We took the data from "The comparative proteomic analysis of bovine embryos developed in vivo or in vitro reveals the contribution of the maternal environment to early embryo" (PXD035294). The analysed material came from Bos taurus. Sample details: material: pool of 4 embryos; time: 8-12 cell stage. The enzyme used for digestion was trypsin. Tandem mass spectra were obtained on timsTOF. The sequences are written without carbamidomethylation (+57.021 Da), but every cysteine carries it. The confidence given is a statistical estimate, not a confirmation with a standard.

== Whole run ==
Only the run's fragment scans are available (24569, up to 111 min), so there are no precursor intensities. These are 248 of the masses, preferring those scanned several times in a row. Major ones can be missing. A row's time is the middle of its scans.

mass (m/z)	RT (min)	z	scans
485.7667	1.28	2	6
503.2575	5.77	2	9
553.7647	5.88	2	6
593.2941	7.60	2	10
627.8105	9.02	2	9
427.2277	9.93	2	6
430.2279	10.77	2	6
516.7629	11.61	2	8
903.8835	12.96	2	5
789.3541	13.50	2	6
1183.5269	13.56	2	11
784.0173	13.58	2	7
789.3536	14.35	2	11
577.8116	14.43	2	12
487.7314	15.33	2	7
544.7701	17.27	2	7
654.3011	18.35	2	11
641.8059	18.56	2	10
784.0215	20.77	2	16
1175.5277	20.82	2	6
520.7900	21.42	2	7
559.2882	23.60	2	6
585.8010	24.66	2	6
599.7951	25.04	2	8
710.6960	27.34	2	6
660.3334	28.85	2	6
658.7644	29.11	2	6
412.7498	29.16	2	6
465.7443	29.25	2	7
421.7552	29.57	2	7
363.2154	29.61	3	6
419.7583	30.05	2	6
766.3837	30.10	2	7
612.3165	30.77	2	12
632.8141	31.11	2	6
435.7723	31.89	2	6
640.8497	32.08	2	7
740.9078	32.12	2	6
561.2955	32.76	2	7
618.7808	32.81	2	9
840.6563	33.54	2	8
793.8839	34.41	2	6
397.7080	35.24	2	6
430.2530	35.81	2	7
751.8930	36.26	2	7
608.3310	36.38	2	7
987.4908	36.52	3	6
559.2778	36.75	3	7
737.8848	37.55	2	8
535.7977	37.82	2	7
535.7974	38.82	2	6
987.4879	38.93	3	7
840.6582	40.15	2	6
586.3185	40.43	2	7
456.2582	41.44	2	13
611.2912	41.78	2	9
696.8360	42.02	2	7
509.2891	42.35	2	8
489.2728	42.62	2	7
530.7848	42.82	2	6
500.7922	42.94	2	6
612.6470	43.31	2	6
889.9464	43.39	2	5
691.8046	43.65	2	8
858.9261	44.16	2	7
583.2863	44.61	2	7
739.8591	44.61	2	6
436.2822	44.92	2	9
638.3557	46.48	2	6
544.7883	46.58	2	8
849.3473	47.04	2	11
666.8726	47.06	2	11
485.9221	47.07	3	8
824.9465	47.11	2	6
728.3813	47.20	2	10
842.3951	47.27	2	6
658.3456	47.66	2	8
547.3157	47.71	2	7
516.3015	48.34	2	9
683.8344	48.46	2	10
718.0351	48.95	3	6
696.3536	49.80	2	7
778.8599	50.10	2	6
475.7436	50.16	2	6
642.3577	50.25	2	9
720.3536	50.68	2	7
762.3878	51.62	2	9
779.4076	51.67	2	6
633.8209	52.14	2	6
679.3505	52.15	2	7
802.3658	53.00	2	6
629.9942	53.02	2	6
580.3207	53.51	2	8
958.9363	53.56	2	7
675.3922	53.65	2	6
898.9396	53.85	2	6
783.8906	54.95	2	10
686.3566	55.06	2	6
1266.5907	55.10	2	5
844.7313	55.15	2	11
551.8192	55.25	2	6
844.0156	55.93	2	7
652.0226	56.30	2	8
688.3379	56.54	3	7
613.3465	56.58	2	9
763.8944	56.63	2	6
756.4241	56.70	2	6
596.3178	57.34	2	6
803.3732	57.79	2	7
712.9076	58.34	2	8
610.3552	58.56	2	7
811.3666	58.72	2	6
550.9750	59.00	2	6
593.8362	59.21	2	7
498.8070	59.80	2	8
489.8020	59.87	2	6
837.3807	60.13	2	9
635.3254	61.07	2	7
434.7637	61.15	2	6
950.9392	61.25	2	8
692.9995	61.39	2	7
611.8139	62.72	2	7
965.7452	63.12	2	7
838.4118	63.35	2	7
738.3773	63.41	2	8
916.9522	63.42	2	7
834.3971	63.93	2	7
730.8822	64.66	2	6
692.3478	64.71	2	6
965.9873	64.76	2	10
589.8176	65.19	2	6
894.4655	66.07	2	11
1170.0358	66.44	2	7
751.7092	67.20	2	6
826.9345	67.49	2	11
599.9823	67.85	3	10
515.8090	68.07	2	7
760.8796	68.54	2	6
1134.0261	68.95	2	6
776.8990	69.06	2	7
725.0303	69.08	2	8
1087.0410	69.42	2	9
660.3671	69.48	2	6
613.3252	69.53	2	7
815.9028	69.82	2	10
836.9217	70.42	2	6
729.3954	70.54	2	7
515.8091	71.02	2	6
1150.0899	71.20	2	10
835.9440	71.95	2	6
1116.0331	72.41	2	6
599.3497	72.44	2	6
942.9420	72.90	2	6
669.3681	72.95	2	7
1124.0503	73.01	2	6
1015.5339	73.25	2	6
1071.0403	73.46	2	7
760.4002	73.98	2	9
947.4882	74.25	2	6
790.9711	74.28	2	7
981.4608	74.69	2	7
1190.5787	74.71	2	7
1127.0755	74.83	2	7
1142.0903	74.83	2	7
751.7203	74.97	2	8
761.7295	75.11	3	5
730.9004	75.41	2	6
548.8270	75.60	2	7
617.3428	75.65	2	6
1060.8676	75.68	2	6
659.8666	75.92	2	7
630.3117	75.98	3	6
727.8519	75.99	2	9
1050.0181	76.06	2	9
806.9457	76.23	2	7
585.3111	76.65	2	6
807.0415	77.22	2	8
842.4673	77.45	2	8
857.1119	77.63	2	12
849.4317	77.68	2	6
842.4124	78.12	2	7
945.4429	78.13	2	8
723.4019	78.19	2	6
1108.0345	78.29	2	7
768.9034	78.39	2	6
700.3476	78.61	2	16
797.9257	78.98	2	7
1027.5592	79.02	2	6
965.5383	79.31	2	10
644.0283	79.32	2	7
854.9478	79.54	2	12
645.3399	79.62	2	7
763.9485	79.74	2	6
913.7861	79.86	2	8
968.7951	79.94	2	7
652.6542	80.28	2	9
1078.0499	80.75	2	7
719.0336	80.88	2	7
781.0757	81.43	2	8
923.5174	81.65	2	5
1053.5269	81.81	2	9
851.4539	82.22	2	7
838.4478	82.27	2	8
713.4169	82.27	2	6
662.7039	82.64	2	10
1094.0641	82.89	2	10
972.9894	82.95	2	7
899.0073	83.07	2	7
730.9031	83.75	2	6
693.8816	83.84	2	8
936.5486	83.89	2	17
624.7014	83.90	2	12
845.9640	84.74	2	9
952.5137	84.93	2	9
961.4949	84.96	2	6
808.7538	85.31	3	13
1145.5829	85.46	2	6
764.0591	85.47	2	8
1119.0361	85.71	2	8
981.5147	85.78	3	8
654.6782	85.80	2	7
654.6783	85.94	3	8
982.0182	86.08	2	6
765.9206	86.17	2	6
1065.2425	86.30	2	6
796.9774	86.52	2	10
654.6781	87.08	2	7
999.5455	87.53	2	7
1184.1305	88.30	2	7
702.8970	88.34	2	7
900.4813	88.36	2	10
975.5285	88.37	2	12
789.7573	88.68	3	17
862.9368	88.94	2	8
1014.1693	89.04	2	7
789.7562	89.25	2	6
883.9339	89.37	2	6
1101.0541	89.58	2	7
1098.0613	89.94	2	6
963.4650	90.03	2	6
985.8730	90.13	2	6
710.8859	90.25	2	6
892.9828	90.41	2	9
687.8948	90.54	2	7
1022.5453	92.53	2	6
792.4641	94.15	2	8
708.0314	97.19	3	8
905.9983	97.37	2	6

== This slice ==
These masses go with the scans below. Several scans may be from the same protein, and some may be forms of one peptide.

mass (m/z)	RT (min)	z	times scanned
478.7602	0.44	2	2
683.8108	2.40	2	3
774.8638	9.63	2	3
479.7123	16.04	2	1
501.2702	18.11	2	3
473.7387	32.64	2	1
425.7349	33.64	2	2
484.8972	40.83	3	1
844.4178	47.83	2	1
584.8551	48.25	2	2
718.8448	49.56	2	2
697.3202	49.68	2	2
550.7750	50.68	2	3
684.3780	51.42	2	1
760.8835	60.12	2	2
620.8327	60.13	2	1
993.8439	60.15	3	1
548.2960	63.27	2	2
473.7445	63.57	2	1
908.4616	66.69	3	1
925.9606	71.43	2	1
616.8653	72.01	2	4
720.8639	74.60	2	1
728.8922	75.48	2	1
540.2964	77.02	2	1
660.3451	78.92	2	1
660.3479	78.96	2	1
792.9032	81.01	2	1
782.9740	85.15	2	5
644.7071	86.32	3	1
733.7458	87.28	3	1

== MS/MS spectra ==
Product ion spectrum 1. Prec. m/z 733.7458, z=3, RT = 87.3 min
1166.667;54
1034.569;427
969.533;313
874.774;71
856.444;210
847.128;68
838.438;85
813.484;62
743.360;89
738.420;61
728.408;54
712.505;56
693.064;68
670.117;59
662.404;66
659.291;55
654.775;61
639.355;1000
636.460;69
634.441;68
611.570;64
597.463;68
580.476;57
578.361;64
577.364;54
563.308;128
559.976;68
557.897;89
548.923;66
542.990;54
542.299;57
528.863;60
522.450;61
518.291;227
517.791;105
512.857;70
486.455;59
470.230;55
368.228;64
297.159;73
Assignments: 542.30 [y5] | 639.36 [y6] | 738.42 [y7] | 1034.57 [y10] | 517.79 [y10++] | 743.36 [b7] | 856.44 [b8] | 969.53 [b9] | 838.44 [b8-H2O]
Possible sequences:
  EFQAGPLLLPVPAQVPQPAAR, probability 90%

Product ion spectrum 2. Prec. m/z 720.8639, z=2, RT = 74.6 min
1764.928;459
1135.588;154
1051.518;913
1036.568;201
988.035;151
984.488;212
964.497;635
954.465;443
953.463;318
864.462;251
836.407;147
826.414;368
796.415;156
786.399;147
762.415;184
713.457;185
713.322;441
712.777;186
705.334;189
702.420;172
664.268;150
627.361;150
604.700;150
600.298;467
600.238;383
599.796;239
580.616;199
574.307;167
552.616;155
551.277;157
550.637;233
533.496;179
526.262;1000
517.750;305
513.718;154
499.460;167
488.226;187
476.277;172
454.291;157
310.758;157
Assignments: 600.24 [y4] | 713.32 [y5] | 826.41 [y6] | 954.47 [y7] | 1051.52 [y8] | 526.26 [y8++] | 599.80 [y9++] | 762.42 [y6-CH4SO] | 517.75 [y8-NH3++]
Possible sequences:
  LEFPQIIYM[Oxidation]DR, probability 99%

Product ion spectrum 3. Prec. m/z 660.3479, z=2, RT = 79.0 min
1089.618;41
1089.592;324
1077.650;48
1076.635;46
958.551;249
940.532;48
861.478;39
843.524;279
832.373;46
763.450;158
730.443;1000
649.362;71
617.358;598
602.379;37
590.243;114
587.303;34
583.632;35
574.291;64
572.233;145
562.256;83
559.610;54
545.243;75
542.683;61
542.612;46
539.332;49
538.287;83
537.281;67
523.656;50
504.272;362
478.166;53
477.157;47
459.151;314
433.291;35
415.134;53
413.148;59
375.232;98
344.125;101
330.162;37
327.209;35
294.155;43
Assignments: 375.23 [y3] | 504.27 [y4] | 617.36 [y5] | 730.44 [y6] | 843.52 [y7] | 958.55 [y8] | 1089.59 [y9] | 477.16 [b4] | 590.24 [b5] | 940.53 [y8-H2O] | 587.30 [y10-NH3++] | 344.13 [b3-H2O] | 459.15 [b4-H2O] | 572.23 [b5-H2O] | 330.16 [int. EIS]
Possible sequences:
  ETMDILLEISR, probability 99%

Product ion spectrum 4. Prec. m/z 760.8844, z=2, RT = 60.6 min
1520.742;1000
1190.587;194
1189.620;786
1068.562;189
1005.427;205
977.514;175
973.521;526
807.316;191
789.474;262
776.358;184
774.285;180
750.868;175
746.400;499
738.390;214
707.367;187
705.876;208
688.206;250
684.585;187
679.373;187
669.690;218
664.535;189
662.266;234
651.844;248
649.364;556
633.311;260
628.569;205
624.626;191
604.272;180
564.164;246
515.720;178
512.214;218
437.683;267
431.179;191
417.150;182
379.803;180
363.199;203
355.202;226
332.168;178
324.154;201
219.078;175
Assignments: 633.31 [y5] | 746.40 [y6] | 973.52 [y9] | 1189.62 [y11] | 651.84 [y12++] | 219.08 [b2] | 332.17 [b3] | 662.27 [b7]
Possible sequences:
  M[Oxidation]AISEGGLLTDEIR, probability 90%

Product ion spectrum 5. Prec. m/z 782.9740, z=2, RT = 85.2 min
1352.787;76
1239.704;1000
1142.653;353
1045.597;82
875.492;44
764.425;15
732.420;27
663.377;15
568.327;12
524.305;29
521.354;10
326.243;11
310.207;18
Assignments: 663.38 [y7] | 764.43 [y8] | 1045.60 [y11] | 1142.65 [y12] | 1239.70 [y13] | 1352.79 [y14] | 326.24 [b3]
Possible sequences:
  LVLPPPALTAAGVFAK, probability 90%

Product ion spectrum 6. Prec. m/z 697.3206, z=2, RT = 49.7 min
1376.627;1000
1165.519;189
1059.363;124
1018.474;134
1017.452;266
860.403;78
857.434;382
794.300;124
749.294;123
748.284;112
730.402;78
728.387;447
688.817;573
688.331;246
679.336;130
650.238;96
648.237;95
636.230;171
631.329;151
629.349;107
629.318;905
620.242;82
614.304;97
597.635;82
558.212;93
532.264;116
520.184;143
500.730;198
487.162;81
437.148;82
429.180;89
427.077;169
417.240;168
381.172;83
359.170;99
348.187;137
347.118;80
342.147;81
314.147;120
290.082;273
Assignments: 417.24 [y3] | 532.26 [y4] | 629.32 [y5] | 728.39 [y6] | 857.43 [y7] | 1017.45 [y8] | 359.17 [b3-H2O] | 520.18 [b4-NH3] | 648.24 [b5-H2O] | 748.28 [b6-NH3]
Possible sequences:
  QTFCEVPDLER, probability 99%

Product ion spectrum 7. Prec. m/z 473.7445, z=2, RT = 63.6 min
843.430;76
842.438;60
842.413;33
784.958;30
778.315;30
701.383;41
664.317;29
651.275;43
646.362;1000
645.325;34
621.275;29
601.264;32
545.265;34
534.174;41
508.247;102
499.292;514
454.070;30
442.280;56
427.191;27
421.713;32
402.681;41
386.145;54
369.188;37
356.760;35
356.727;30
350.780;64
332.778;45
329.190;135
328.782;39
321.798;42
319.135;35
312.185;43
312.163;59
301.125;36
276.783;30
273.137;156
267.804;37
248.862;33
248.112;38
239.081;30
Assignments: 329.19 [y3] | 442.28 [y4] | 499.29 [y5] | 646.36 [y6] | 301.13 [b2] | 312.16 [y3-NH3] | 601.26 [b5-NH3] | 273.14 [a2]
Possible sequences:
  NWFGLPGR, probability 99%

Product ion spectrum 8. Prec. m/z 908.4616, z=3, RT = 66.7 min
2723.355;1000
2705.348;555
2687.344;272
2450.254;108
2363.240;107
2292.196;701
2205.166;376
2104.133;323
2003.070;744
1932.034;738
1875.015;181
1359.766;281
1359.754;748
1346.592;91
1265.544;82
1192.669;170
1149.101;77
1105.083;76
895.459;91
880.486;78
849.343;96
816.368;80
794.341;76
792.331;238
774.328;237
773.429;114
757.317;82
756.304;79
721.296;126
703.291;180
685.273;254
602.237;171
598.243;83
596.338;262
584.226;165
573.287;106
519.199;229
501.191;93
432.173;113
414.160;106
Assignments: 596.34 [y10++] | 1359.77 [y12] | 773.43 [y14++] | 880.49 [y16++] | 1875.02 [y17] | 1932.03 [y18] | 2003.07 [y19] | 2104.13 [y20] | 2205.17 [y21] | 2292.20 [y22] | 2363.24 [y23] | 2450.25 [y24] | 432.17 [b5] | 519.20 [b6] | 721.30 [b8] | 792.33 [b9] | 849.34 [b10] | 1265.54 [b14] | 414.16 [b5-H2O] | 501.19 [b6-H2O] | 602.24 [b7-H2O] | 703.29 [b8-H2O] | 774.33 [b9-H2O] | 1346.59 [b15-H2O] | 2723.36 [p]
Possible sequences:
  GDTSASTTAGDTLSVPAPVVQHEELIK, probability 99%

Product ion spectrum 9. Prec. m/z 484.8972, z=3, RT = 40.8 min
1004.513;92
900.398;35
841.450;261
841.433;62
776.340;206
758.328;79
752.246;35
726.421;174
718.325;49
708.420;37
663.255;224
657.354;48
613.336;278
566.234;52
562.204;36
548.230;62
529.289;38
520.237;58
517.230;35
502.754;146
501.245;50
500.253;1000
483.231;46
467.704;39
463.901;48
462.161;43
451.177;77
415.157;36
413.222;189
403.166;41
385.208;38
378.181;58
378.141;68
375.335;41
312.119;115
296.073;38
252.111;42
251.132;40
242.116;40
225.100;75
Assignments: 413.22 [y3] | 500.25 [y4] | 613.34 [y5] | 726.42 [y6] | 841.45 [y7] | 1004.51 [y8] | 502.75 [y8++] | 483.23 [y4-NH3] | 242.12 [y4-NH3++] | 708.42 [y6-H2O] | 548.23 [b5-CH4SO] | 663.26 [b6-CH4SO] | 776.34 [b7-CH4SO] | 451.18 [int. TAYD]
Possible sequences:
  M[Oxidation]ETAYDLISHTR, probability 99%

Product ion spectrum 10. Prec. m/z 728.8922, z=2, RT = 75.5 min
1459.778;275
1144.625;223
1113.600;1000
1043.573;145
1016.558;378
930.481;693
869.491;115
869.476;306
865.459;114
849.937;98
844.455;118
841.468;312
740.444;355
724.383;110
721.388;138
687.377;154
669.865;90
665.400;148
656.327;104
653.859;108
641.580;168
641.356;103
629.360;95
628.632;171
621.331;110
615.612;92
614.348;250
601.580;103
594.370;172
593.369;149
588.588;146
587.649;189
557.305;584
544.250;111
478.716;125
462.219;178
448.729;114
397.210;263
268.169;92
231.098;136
Assignments: 593.37 [y5] | 740.44 [y6] | 869.49 [y7] | 1016.56 [y8] | 1113.60 [y9] | 557.31 [y9++] | 231.10 [b2] | 669.87 [y11-NH3++]
Possible sequences:
  TEIPFEFPLHVK, probability 99%

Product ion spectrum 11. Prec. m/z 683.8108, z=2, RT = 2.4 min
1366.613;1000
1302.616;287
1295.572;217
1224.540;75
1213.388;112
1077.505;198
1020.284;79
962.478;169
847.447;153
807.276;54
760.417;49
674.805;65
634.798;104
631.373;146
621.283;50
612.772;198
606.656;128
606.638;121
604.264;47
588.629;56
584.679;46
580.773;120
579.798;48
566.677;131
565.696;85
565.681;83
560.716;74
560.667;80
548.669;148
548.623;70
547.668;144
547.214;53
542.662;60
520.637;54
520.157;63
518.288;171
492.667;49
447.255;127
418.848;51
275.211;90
Assignments: 275.21 [y2] | 447.26 [y4] | 518.29 [y5] | 631.37 [y6] | 760.42 [y7] | 847.45 [y8] | 962.48 [y9] | 1077.51 [y10] | 1224.54 [y11] | 612.77 [y11++] | 1295.57 [y12] | 580.77 [y11-CH4SO++] | 604.26 [y11-NH3++] | 674.81 [p-H2O++] | 1366.61 [p]
Possible sequences:
  AAM[Oxidation]DDSEIAGDKK, probability 99%

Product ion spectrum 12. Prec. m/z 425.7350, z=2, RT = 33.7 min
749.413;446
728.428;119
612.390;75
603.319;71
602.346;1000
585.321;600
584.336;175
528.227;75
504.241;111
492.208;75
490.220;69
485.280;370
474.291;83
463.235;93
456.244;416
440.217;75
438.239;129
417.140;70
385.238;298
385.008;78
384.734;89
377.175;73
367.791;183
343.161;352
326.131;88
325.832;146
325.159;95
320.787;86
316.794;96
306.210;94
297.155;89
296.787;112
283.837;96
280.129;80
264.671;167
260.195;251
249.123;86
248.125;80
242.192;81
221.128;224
Assignments: 260.20 [y2] | 474.29 [y4] | 602.35 [y5] | 749.41 [y6] | 249.12 [b2] | 377.18 [b3] | 492.21 [b4] | 584.34 [y5-H2O] | 585.32 [y5-NH3] | 221.13 [a2] | 343.16 [int. QDV] | 456.24 [int. QDVL]
Possible sequences:
  TFQDVLK, probability 99%

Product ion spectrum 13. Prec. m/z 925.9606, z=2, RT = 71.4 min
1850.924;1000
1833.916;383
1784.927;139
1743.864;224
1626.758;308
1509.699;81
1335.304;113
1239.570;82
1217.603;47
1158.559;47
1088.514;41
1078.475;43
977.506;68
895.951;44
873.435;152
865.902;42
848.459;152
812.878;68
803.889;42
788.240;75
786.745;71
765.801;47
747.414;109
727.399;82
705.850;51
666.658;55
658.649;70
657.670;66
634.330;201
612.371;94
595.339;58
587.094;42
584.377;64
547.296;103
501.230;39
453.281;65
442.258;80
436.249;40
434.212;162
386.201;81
Assignments: 434.21 [y3] | 547.30 [y4] | 634.33 [y5] | 747.41 [y6] | 848.46 [y7] | 977.51 [y8] | 1239.57 [y10] | 812.88 [y14++] | 442.26 [b4] | 612.37 [b6] | 727.40 [b7] | 1217.60 [b11] | 803.89 [y14-H2O++] | 595.34 [b6-NH3] | 584.38 [a6] | 1850.92 [p] | 386.20 [int. LNTG]
Possible sequences:
  ILNTGLDM[Oxidation]ETLSICVR, probability 90%

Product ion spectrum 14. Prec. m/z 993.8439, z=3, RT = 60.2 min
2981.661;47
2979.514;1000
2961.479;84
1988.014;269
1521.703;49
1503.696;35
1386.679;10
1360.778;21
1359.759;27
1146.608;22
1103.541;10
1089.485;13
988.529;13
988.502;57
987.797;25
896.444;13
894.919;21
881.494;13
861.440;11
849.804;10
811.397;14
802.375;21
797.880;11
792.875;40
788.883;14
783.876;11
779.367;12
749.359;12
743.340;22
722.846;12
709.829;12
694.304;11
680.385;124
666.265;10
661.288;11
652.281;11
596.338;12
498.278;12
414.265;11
Relative to scan 8, this peptide measures about 256.15 Da heavier. Shared peaks include scan 8's y10++ and y12. Shifted by that mass: that scan's b14 to 1521.70 (b16 here).
Assignments: 498.28 [y8++] | 596.34 [y10++] | 1359.76 [y12] | 680.39 [y12++] | 1146.61 [y22++] | 661.29 [b14++] | 1521.70 [b16] | 894.92 [b19++] | 652.28 [b14-H2O++] | 1503.70 [b16-H2O] | 802.38 [b17-NH3++] | 2979.51 [p]
Possible sequences:
  QKGDTSASTTAGDTLSVPAPVVQHEELIK, probability 60%

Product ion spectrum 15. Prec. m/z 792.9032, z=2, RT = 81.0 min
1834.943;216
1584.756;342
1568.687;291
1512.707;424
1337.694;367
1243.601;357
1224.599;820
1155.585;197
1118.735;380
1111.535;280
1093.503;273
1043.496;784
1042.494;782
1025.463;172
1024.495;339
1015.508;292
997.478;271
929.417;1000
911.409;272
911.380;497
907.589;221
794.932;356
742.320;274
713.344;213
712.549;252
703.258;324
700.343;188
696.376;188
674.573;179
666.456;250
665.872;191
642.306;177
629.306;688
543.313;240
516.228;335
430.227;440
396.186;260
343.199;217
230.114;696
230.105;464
Assignments: 230.11 [y2] | 343.20 [y3] | 430.23 [y4] | 543.31 [y5] | 1243.60 [y12] | 629.31 [b6] | 929.42 [b9] | 1042.49 [b10] | 1155.59 [b11] | 911.41 [b9-H2O] | 1024.50 [b10-H2O] | 1025.46 [b10-NH3] | 1224.60 [b12-H2O] | 1337.69 [b13-H2O] | 1043.50 [b10 isotope]
Possible sequences:
  ILDTADENGLLSLPN, probability 99%

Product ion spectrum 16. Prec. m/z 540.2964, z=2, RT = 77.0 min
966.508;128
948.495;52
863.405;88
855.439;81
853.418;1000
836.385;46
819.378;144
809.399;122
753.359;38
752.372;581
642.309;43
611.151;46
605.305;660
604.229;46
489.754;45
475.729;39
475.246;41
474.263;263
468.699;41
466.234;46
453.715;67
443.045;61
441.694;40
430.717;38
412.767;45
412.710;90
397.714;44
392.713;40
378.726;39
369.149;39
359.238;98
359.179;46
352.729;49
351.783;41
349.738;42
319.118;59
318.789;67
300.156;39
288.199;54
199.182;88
Assignments: 288.20 [y2] | 359.24 [y3] | 474.26 [y4] | 605.31 [y5] | 752.37 [y6] | 853.42 [y7] | 966.51 [y8] | 836.39 [y7-NH3] | 948.50 [y8-H2O] | 475.25 [y8-NH3++] | 199.18 [a2] | 300.16 [int. DAL]
Possible sequences:
  LLTFMDALR, probability 99%

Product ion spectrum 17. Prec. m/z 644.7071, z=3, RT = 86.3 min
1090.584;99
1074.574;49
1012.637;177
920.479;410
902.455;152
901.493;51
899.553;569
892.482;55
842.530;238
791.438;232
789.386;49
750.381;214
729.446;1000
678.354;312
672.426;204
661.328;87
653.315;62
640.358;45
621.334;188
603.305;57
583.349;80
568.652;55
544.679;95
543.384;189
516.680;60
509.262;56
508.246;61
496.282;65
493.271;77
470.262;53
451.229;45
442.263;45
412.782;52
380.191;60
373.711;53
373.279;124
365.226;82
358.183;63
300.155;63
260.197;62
Assignments: 260.20 [y2] | 373.28 [y3] | 543.38 [y5] | 672.43 [y6] | 729.45 [y7] | 365.23 [y7++] | 842.53 [y8] | 899.55 [y9] | 1012.64 [y10] | 493.27 [b5] | 621.33 [b6] | 678.35 [b7] | 791.44 [b8] | 920.48 [b9] | 1090.58 [b11] | 661.33 [b7-NH3] | 892.48 [a9] | 300.16 [int. GLE] | 380.19 [int. GPPQ] | 451.23 [int. PPQQ] | 508.25 [int. PPQQG]
Possible sequences:
  LGPPQQGLELGIGEGILLK, probability 99%

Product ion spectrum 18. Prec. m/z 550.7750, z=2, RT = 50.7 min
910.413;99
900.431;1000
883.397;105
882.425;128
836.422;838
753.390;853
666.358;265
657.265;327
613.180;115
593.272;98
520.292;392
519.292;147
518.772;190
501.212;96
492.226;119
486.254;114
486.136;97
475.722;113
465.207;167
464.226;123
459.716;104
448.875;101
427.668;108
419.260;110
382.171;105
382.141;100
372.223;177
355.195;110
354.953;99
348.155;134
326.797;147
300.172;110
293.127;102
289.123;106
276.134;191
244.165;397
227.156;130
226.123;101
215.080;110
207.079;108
Assignments: 244.17 [y2] | 372.22 [y3] | 519.29 [y4] | 666.36 [y5] | 753.39 [y6] | 900.43 [y7] | 348.16 [b3] | 355.20 [y3-NH3] | 882.43 [y7-H2O] | 883.40 [y7-NH3] | 518.77 [p-CH4SO++] | 276.13 [int. FQ] | 382.14 [int. M[Oxidation]SF]
Possible sequences:
  SIM[Oxidation]SFFQPK, probability 99%

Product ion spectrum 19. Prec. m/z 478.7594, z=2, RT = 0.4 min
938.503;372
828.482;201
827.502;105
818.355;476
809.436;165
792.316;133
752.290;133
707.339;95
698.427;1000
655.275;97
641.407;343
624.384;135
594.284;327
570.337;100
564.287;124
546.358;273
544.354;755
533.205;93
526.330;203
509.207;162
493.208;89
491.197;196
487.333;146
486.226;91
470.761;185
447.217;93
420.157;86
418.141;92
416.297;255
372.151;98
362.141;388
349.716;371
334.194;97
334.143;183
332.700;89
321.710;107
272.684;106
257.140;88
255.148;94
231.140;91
Assignments: 416.30 [y3] | 487.33 [y4] | 544.35 [y5] | 272.68 [y5++] | 641.41 [y6] | 698.43 [y7] | 349.72 [y7++] | 624.38 [y6-NH3]
Possible sequences:
  EEGPGALRK, probability 99%

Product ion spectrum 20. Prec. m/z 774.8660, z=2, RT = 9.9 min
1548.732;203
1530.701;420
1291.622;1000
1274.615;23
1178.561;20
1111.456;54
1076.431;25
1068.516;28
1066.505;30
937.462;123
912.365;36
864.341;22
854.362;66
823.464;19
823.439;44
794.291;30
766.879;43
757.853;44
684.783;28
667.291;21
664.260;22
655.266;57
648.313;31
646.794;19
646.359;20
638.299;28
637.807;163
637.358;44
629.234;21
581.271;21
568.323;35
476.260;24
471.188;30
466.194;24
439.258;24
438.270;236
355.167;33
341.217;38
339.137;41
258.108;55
Assignments: 341.22 [y3] | 438.27 [y4] | 637.36 [y6] | 937.46 [y9] | 1066.51 [y10] | 1291.62 [y12] | 258.11 [b2] | 912.37 [b8] | 1111.46 [b10] | 1274.62 [y12-NH3] | 637.81 [y12-NH3++] | 466.19 [b4-NH3] | 655.27 [int. PQEDGQ]
Possible sequences:
  QEPQEDGQAQPPPK, probability 99%

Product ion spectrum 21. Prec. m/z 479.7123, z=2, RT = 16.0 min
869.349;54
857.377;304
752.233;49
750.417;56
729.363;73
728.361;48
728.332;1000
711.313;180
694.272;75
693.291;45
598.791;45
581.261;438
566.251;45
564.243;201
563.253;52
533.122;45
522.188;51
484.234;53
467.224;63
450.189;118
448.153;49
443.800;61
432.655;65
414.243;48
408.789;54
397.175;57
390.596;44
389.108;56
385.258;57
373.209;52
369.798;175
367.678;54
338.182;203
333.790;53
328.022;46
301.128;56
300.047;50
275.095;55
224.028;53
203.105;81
Assignments: 338.18 [y2] | 467.22 [y3] | 581.26 [y4] | 728.33 [y5] | 857.38 [y6] | 563.25 [y4-H2O] | 564.24 [y4-NH3] | 711.31 [y5-NH3] | 203.11 [a2]
Possible sequences:
  TEFNEYR, probability 99%

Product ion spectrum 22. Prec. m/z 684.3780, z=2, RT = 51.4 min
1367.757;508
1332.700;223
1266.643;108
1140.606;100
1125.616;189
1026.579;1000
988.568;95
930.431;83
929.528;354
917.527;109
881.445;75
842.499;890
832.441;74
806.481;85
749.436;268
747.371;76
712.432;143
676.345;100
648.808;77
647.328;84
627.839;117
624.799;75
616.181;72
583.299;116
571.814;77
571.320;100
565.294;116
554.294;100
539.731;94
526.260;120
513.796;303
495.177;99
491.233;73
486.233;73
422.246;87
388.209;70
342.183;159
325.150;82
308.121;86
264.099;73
Assignments: 842.50 [y8] | 929.53 [y9] | 1026.58 [y10] | 513.80 [y10++] | 627.84 [y12++] | 526.26 [b5] | 325.15 [b3-NH3] | 1367.76 [p]
Possible sequences:
  LNNPSPGTVIDLK, probability 90%

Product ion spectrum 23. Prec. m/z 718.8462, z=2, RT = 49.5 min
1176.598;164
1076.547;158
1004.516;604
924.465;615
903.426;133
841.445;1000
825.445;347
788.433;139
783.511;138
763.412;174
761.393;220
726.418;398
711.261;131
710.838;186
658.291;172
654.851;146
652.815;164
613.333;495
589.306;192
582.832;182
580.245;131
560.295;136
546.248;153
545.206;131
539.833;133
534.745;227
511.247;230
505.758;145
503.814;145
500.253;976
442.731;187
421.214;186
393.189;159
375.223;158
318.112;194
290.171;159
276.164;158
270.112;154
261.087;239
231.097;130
Against scan 9, this peptide measures about 15.99 Da lighter. Recurring here: scan 9's y4, y5, y6, y7 and y8.
Assignments: 276.16 [y2] | 500.25 [y4] | 613.33 [y5] | 726.42 [y6] | 841.45 [y7] | 1004.52 [y8] | 1176.60 [y10] | 261.09 [b2] | 711.26 [b6] | 231.10 [int. ET]
Possible sequences:
  METAYDLISHTR, probability 99%

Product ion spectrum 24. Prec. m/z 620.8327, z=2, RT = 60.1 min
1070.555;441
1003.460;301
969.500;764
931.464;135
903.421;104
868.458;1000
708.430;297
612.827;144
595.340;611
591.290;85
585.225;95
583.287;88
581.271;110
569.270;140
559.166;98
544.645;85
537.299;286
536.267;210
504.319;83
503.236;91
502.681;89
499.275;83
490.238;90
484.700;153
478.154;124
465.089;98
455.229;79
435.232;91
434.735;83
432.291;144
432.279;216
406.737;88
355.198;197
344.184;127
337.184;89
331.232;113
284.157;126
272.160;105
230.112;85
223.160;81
Assignments: 331.23 [y3] | 432.28 [y4] | 595.34 [y5] | 708.43 [y6] | 868.46 [y7] | 434.74 [y7++] | 969.50 [y8] | 1070.56 [y9] | 272.16 [b3] | 355.20 [b4-H2O] | 435.23 [y7++ isotope]
Possible sequences:
  GLTTCLYTALK, probability 99%

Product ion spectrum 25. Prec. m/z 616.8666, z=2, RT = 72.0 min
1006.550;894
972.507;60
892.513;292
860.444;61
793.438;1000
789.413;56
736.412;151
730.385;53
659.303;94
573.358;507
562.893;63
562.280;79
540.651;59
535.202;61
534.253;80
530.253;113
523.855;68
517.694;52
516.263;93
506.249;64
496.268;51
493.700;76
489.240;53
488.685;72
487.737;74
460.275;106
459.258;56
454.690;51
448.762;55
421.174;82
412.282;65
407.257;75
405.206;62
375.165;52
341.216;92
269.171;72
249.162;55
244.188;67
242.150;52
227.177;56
Assignments: 460.28 [y4] | 573.36 [y5] | 736.41 [y6] | 793.44 [y7] | 892.51 [y8] | 1006.55 [y9] | 227.18 [b2] | 341.22 [b3]
Possible sequences:
  LLNVGYIEALK, probability 99%

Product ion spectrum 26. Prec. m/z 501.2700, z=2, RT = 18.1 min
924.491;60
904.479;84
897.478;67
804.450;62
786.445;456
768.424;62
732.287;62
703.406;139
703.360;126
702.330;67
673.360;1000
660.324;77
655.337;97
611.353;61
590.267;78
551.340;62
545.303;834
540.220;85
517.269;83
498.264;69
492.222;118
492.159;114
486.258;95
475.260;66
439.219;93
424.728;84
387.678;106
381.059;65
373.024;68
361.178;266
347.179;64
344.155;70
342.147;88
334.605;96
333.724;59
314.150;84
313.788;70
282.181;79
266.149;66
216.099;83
Assignments: 361.18 [y3] | 545.30 [y5] | 673.36 [y6] | 786.45 [y7] | 216.10 [b2] | 344.16 [y3-NH3] | 897.48 [y8-NH3]
Possible sequences:
  SQLQAIGER, probability 98%

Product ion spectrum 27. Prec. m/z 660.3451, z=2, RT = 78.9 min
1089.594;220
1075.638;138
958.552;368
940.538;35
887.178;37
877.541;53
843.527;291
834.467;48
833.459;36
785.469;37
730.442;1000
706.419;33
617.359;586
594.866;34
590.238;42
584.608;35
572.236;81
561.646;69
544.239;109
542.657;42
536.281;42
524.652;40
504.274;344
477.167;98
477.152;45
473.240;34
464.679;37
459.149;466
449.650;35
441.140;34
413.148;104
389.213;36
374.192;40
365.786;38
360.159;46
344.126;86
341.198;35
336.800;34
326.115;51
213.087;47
Same precursor as scan 3 and at about the same time. Shared peaks include scan 3's b4, y4, y5, y6, y7, y8 and y9.
Assignments: 504.27 [y4] | 617.36 [y5] | 730.44 [y6] | 843.53 [y7] | 958.55 [y8] | 1089.59 [y9] | 477.17 [b4] | 940.54 [y8-H2O] | 213.09 [b2-H2O] | 344.13 [b3-H2O] | 459.15 [b4-H2O] | 572.24 [b5-H2O] | 360.16 [int. MDI] | 473.24 [int. MDIL]
Possible sequences:
  ETMDILLEISR, probability 99%

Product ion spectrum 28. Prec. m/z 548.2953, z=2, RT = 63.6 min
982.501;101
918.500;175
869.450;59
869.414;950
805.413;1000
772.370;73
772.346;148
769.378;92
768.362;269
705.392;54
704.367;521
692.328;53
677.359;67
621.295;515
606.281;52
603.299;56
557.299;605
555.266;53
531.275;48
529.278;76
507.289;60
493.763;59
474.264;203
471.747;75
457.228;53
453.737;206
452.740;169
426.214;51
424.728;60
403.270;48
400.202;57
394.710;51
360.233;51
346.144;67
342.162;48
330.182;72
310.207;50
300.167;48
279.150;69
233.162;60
Relative to scan 16, this peptide measures about 16.00 Da heavier. Shared peaks include scan 16's y4. Moved by the same mass: scan 16's y5 to 621.30, y6 to 768.36, y7 to 869.41, y8 to 982.50.
Assignments: 474.26 [y4] | 621.30 [y5] | 768.36 [y6] | 869.41 [y7] | 982.50 [y8] | 557.30 [y5-CH4SO] | 603.30 [y5-H2O] | 704.37 [y6-CH4SO] | 805.41 [y7-CH4SO] | 426.21 [y7-H2O++] | 918.50 [y8-CH4SO] | 310.21 [b3-H2O]
Possible sequences:
  LLTFM[Oxidation]DALR, probability 99%

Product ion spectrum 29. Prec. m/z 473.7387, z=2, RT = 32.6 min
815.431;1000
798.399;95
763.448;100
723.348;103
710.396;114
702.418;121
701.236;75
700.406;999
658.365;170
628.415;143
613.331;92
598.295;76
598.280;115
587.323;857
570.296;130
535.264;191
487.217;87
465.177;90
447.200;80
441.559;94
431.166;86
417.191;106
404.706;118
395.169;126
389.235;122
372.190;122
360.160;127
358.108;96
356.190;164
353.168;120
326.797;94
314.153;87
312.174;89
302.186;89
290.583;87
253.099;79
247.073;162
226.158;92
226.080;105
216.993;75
Assignments: 587.32 [y5] | 700.41 [y6] | 815.43 [y7] | 247.07 [b2] | 360.16 [b3] | 570.30 [y5-NH3] | 798.40 [y7-NH3] | 356.19 [int. LNQ]
Possible sequences:
  MDLNQIGR, probability 90%

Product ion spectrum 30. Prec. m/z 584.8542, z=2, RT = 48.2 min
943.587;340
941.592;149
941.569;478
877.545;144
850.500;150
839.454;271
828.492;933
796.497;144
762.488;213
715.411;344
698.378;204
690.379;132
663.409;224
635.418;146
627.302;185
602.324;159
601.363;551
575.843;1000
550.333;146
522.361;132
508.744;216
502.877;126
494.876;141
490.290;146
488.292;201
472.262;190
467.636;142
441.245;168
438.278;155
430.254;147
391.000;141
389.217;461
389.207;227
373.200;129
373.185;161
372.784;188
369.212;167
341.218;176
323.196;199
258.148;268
Assignments: 389.22 [y3] | 488.29 [y4] | 601.36 [y5] | 715.41 [y6] | 828.49 [y7] | 941.57 [y8] | 341.22 [b3] | 258.15 [y2-NH3] | 698.38 [y6-NH3] | 550.33 [b5-H2O] | 663.41 [b6-H2O] | 762.49 [b7-H2O] | 575.84 [p-H2O++] | 441.25 [int. NLVN]
Possible sequences:
  QVIINLVNQK, probability 99%

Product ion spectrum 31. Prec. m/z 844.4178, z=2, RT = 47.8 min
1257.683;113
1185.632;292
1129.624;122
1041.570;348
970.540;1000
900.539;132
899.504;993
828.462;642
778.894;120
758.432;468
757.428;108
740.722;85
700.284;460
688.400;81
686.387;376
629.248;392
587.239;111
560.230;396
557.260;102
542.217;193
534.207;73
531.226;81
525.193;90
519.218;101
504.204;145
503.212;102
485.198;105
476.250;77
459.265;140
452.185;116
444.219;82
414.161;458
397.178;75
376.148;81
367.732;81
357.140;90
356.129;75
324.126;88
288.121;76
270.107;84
Assignments: 459.27 [y4] | 686.39 [y6] | 757.43 [y7] | 828.46 [y8] | 899.50 [y9] | 970.54 [y10] | 1041.57 [y11] | 1185.63 [y13] | 288.12 [b3] | 503.21 [b6] | 560.23 [b7] | 778.89 [y18-H2O++] | 270.11 [b3-H2O] | 357.14 [b4-H2O] | 414.16 [b5-H2O] | 485.20 [b6-H2O] | 542.22 [b7-H2O] | 629.25 [b8-H2O] | 700.28 [b9-H2O]
Possible sequences:
  [Acetyl]-ASSSGAGSAAAAANLNAVR, probability 99%

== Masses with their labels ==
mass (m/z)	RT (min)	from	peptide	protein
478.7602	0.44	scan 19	EEGPGALRK	LIG1
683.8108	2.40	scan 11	AAM[Oxidation]DDSEIAGDKK	IMMT
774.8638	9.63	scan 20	QEPQEDGQAQPPPK	LIG1
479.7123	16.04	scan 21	TEFNEYR	PIWIL3
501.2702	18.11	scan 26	SQLQAIGER	WASHC1
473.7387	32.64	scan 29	MDLNQIGR	PIWIL3
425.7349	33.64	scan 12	TFQDVLK	LIG1
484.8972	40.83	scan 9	M[Oxidation]ETAYDLISHTR	PIWIL3
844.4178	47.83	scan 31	[Acetyl]-ASSSGAGSAAAAANLNAVR	MZT1
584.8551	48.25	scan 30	QVIINLVNQK	SACM1L
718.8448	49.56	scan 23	METAYDLISHTR	PIWIL3
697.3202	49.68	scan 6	QTFCEVPDLER	LIG1
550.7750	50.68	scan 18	SIM[Oxidation]SFFQPK	LIG1
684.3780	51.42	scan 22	LNNPSPGTVIDLK	PIWIL3
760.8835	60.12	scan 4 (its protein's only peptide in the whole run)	M[Oxidation]AISEGGLLTDEIR	TBC1D20 (rests on one peptide)
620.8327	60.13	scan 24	GLTTCLYTALK	PIWIL3
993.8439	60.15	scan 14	QKGDTSASTTAGDTLSVPAPVVQHEELIK (uncertain)	IMMT, if the peptide is right
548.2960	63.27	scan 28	LLTFM[Oxidation]DALR	PIWIL3
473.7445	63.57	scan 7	NWFGLPGR	VTN
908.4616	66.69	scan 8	GDTSASTTAGDTLSVPAPVVQHEELIK	IMMT
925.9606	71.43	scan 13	ILNTGLDM[Oxidation]ETLSICVR	MZT1
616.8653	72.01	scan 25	LLNVGYIEALK	B4GALT4
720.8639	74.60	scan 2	LEFPQIIYM[Oxidation]DR	USP28
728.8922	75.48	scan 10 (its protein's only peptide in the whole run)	TEIPFEFPLHVK	VPS26C (rests on one peptide)
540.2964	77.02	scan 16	LLTFMDALR	PIWIL3
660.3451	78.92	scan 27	ETMDILLEISR	MZT1
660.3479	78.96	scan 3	ETMDILLEISR	MZT1
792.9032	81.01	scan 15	ILDTADENGLLSLPN	ERLEC1
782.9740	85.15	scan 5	LVLPPPALTAAGVFAK	LIG1
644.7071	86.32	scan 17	LGPPQQGLELGIGEGILLK	LIG1
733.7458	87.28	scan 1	EFQAGPLLLPVPAQVPQPAAR	CCDC22

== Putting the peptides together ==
- Scans 3, 13, 27 and 31: 3 peptides of Mitotic spindle organizing protein 1 (MZT1, A0A3Q1MSY2). These scans cover residues 2-47 of its 80 residues.
- Scans 5, 6, 12, 17, 18, 19 and 20: 7 peptides of DNA ligase (LIG1, A0A3S5ZPU0). These scans cover residues 156-164, 285-291, 360-373, 395-403, 487-505, 541-556 and 654-664 of its 1068 residues.
- Scans 8 and 11: 2 peptides of MICOS complex subunit MIC60 (IMMT, F1MXX0). These scans cover residues 133-159 and 247-259 of its 749 residues. Scan 14 may belong here too.
- Scans 9, 16, 21, 22, 23, 24, 28 and 29: 6 peptides of PIWIL3 (PIWIL3, E1B838). These scans cover residues 249-256, 265-271, 302-313, 447-455, 700-710 and 783-795 of its 890 residues.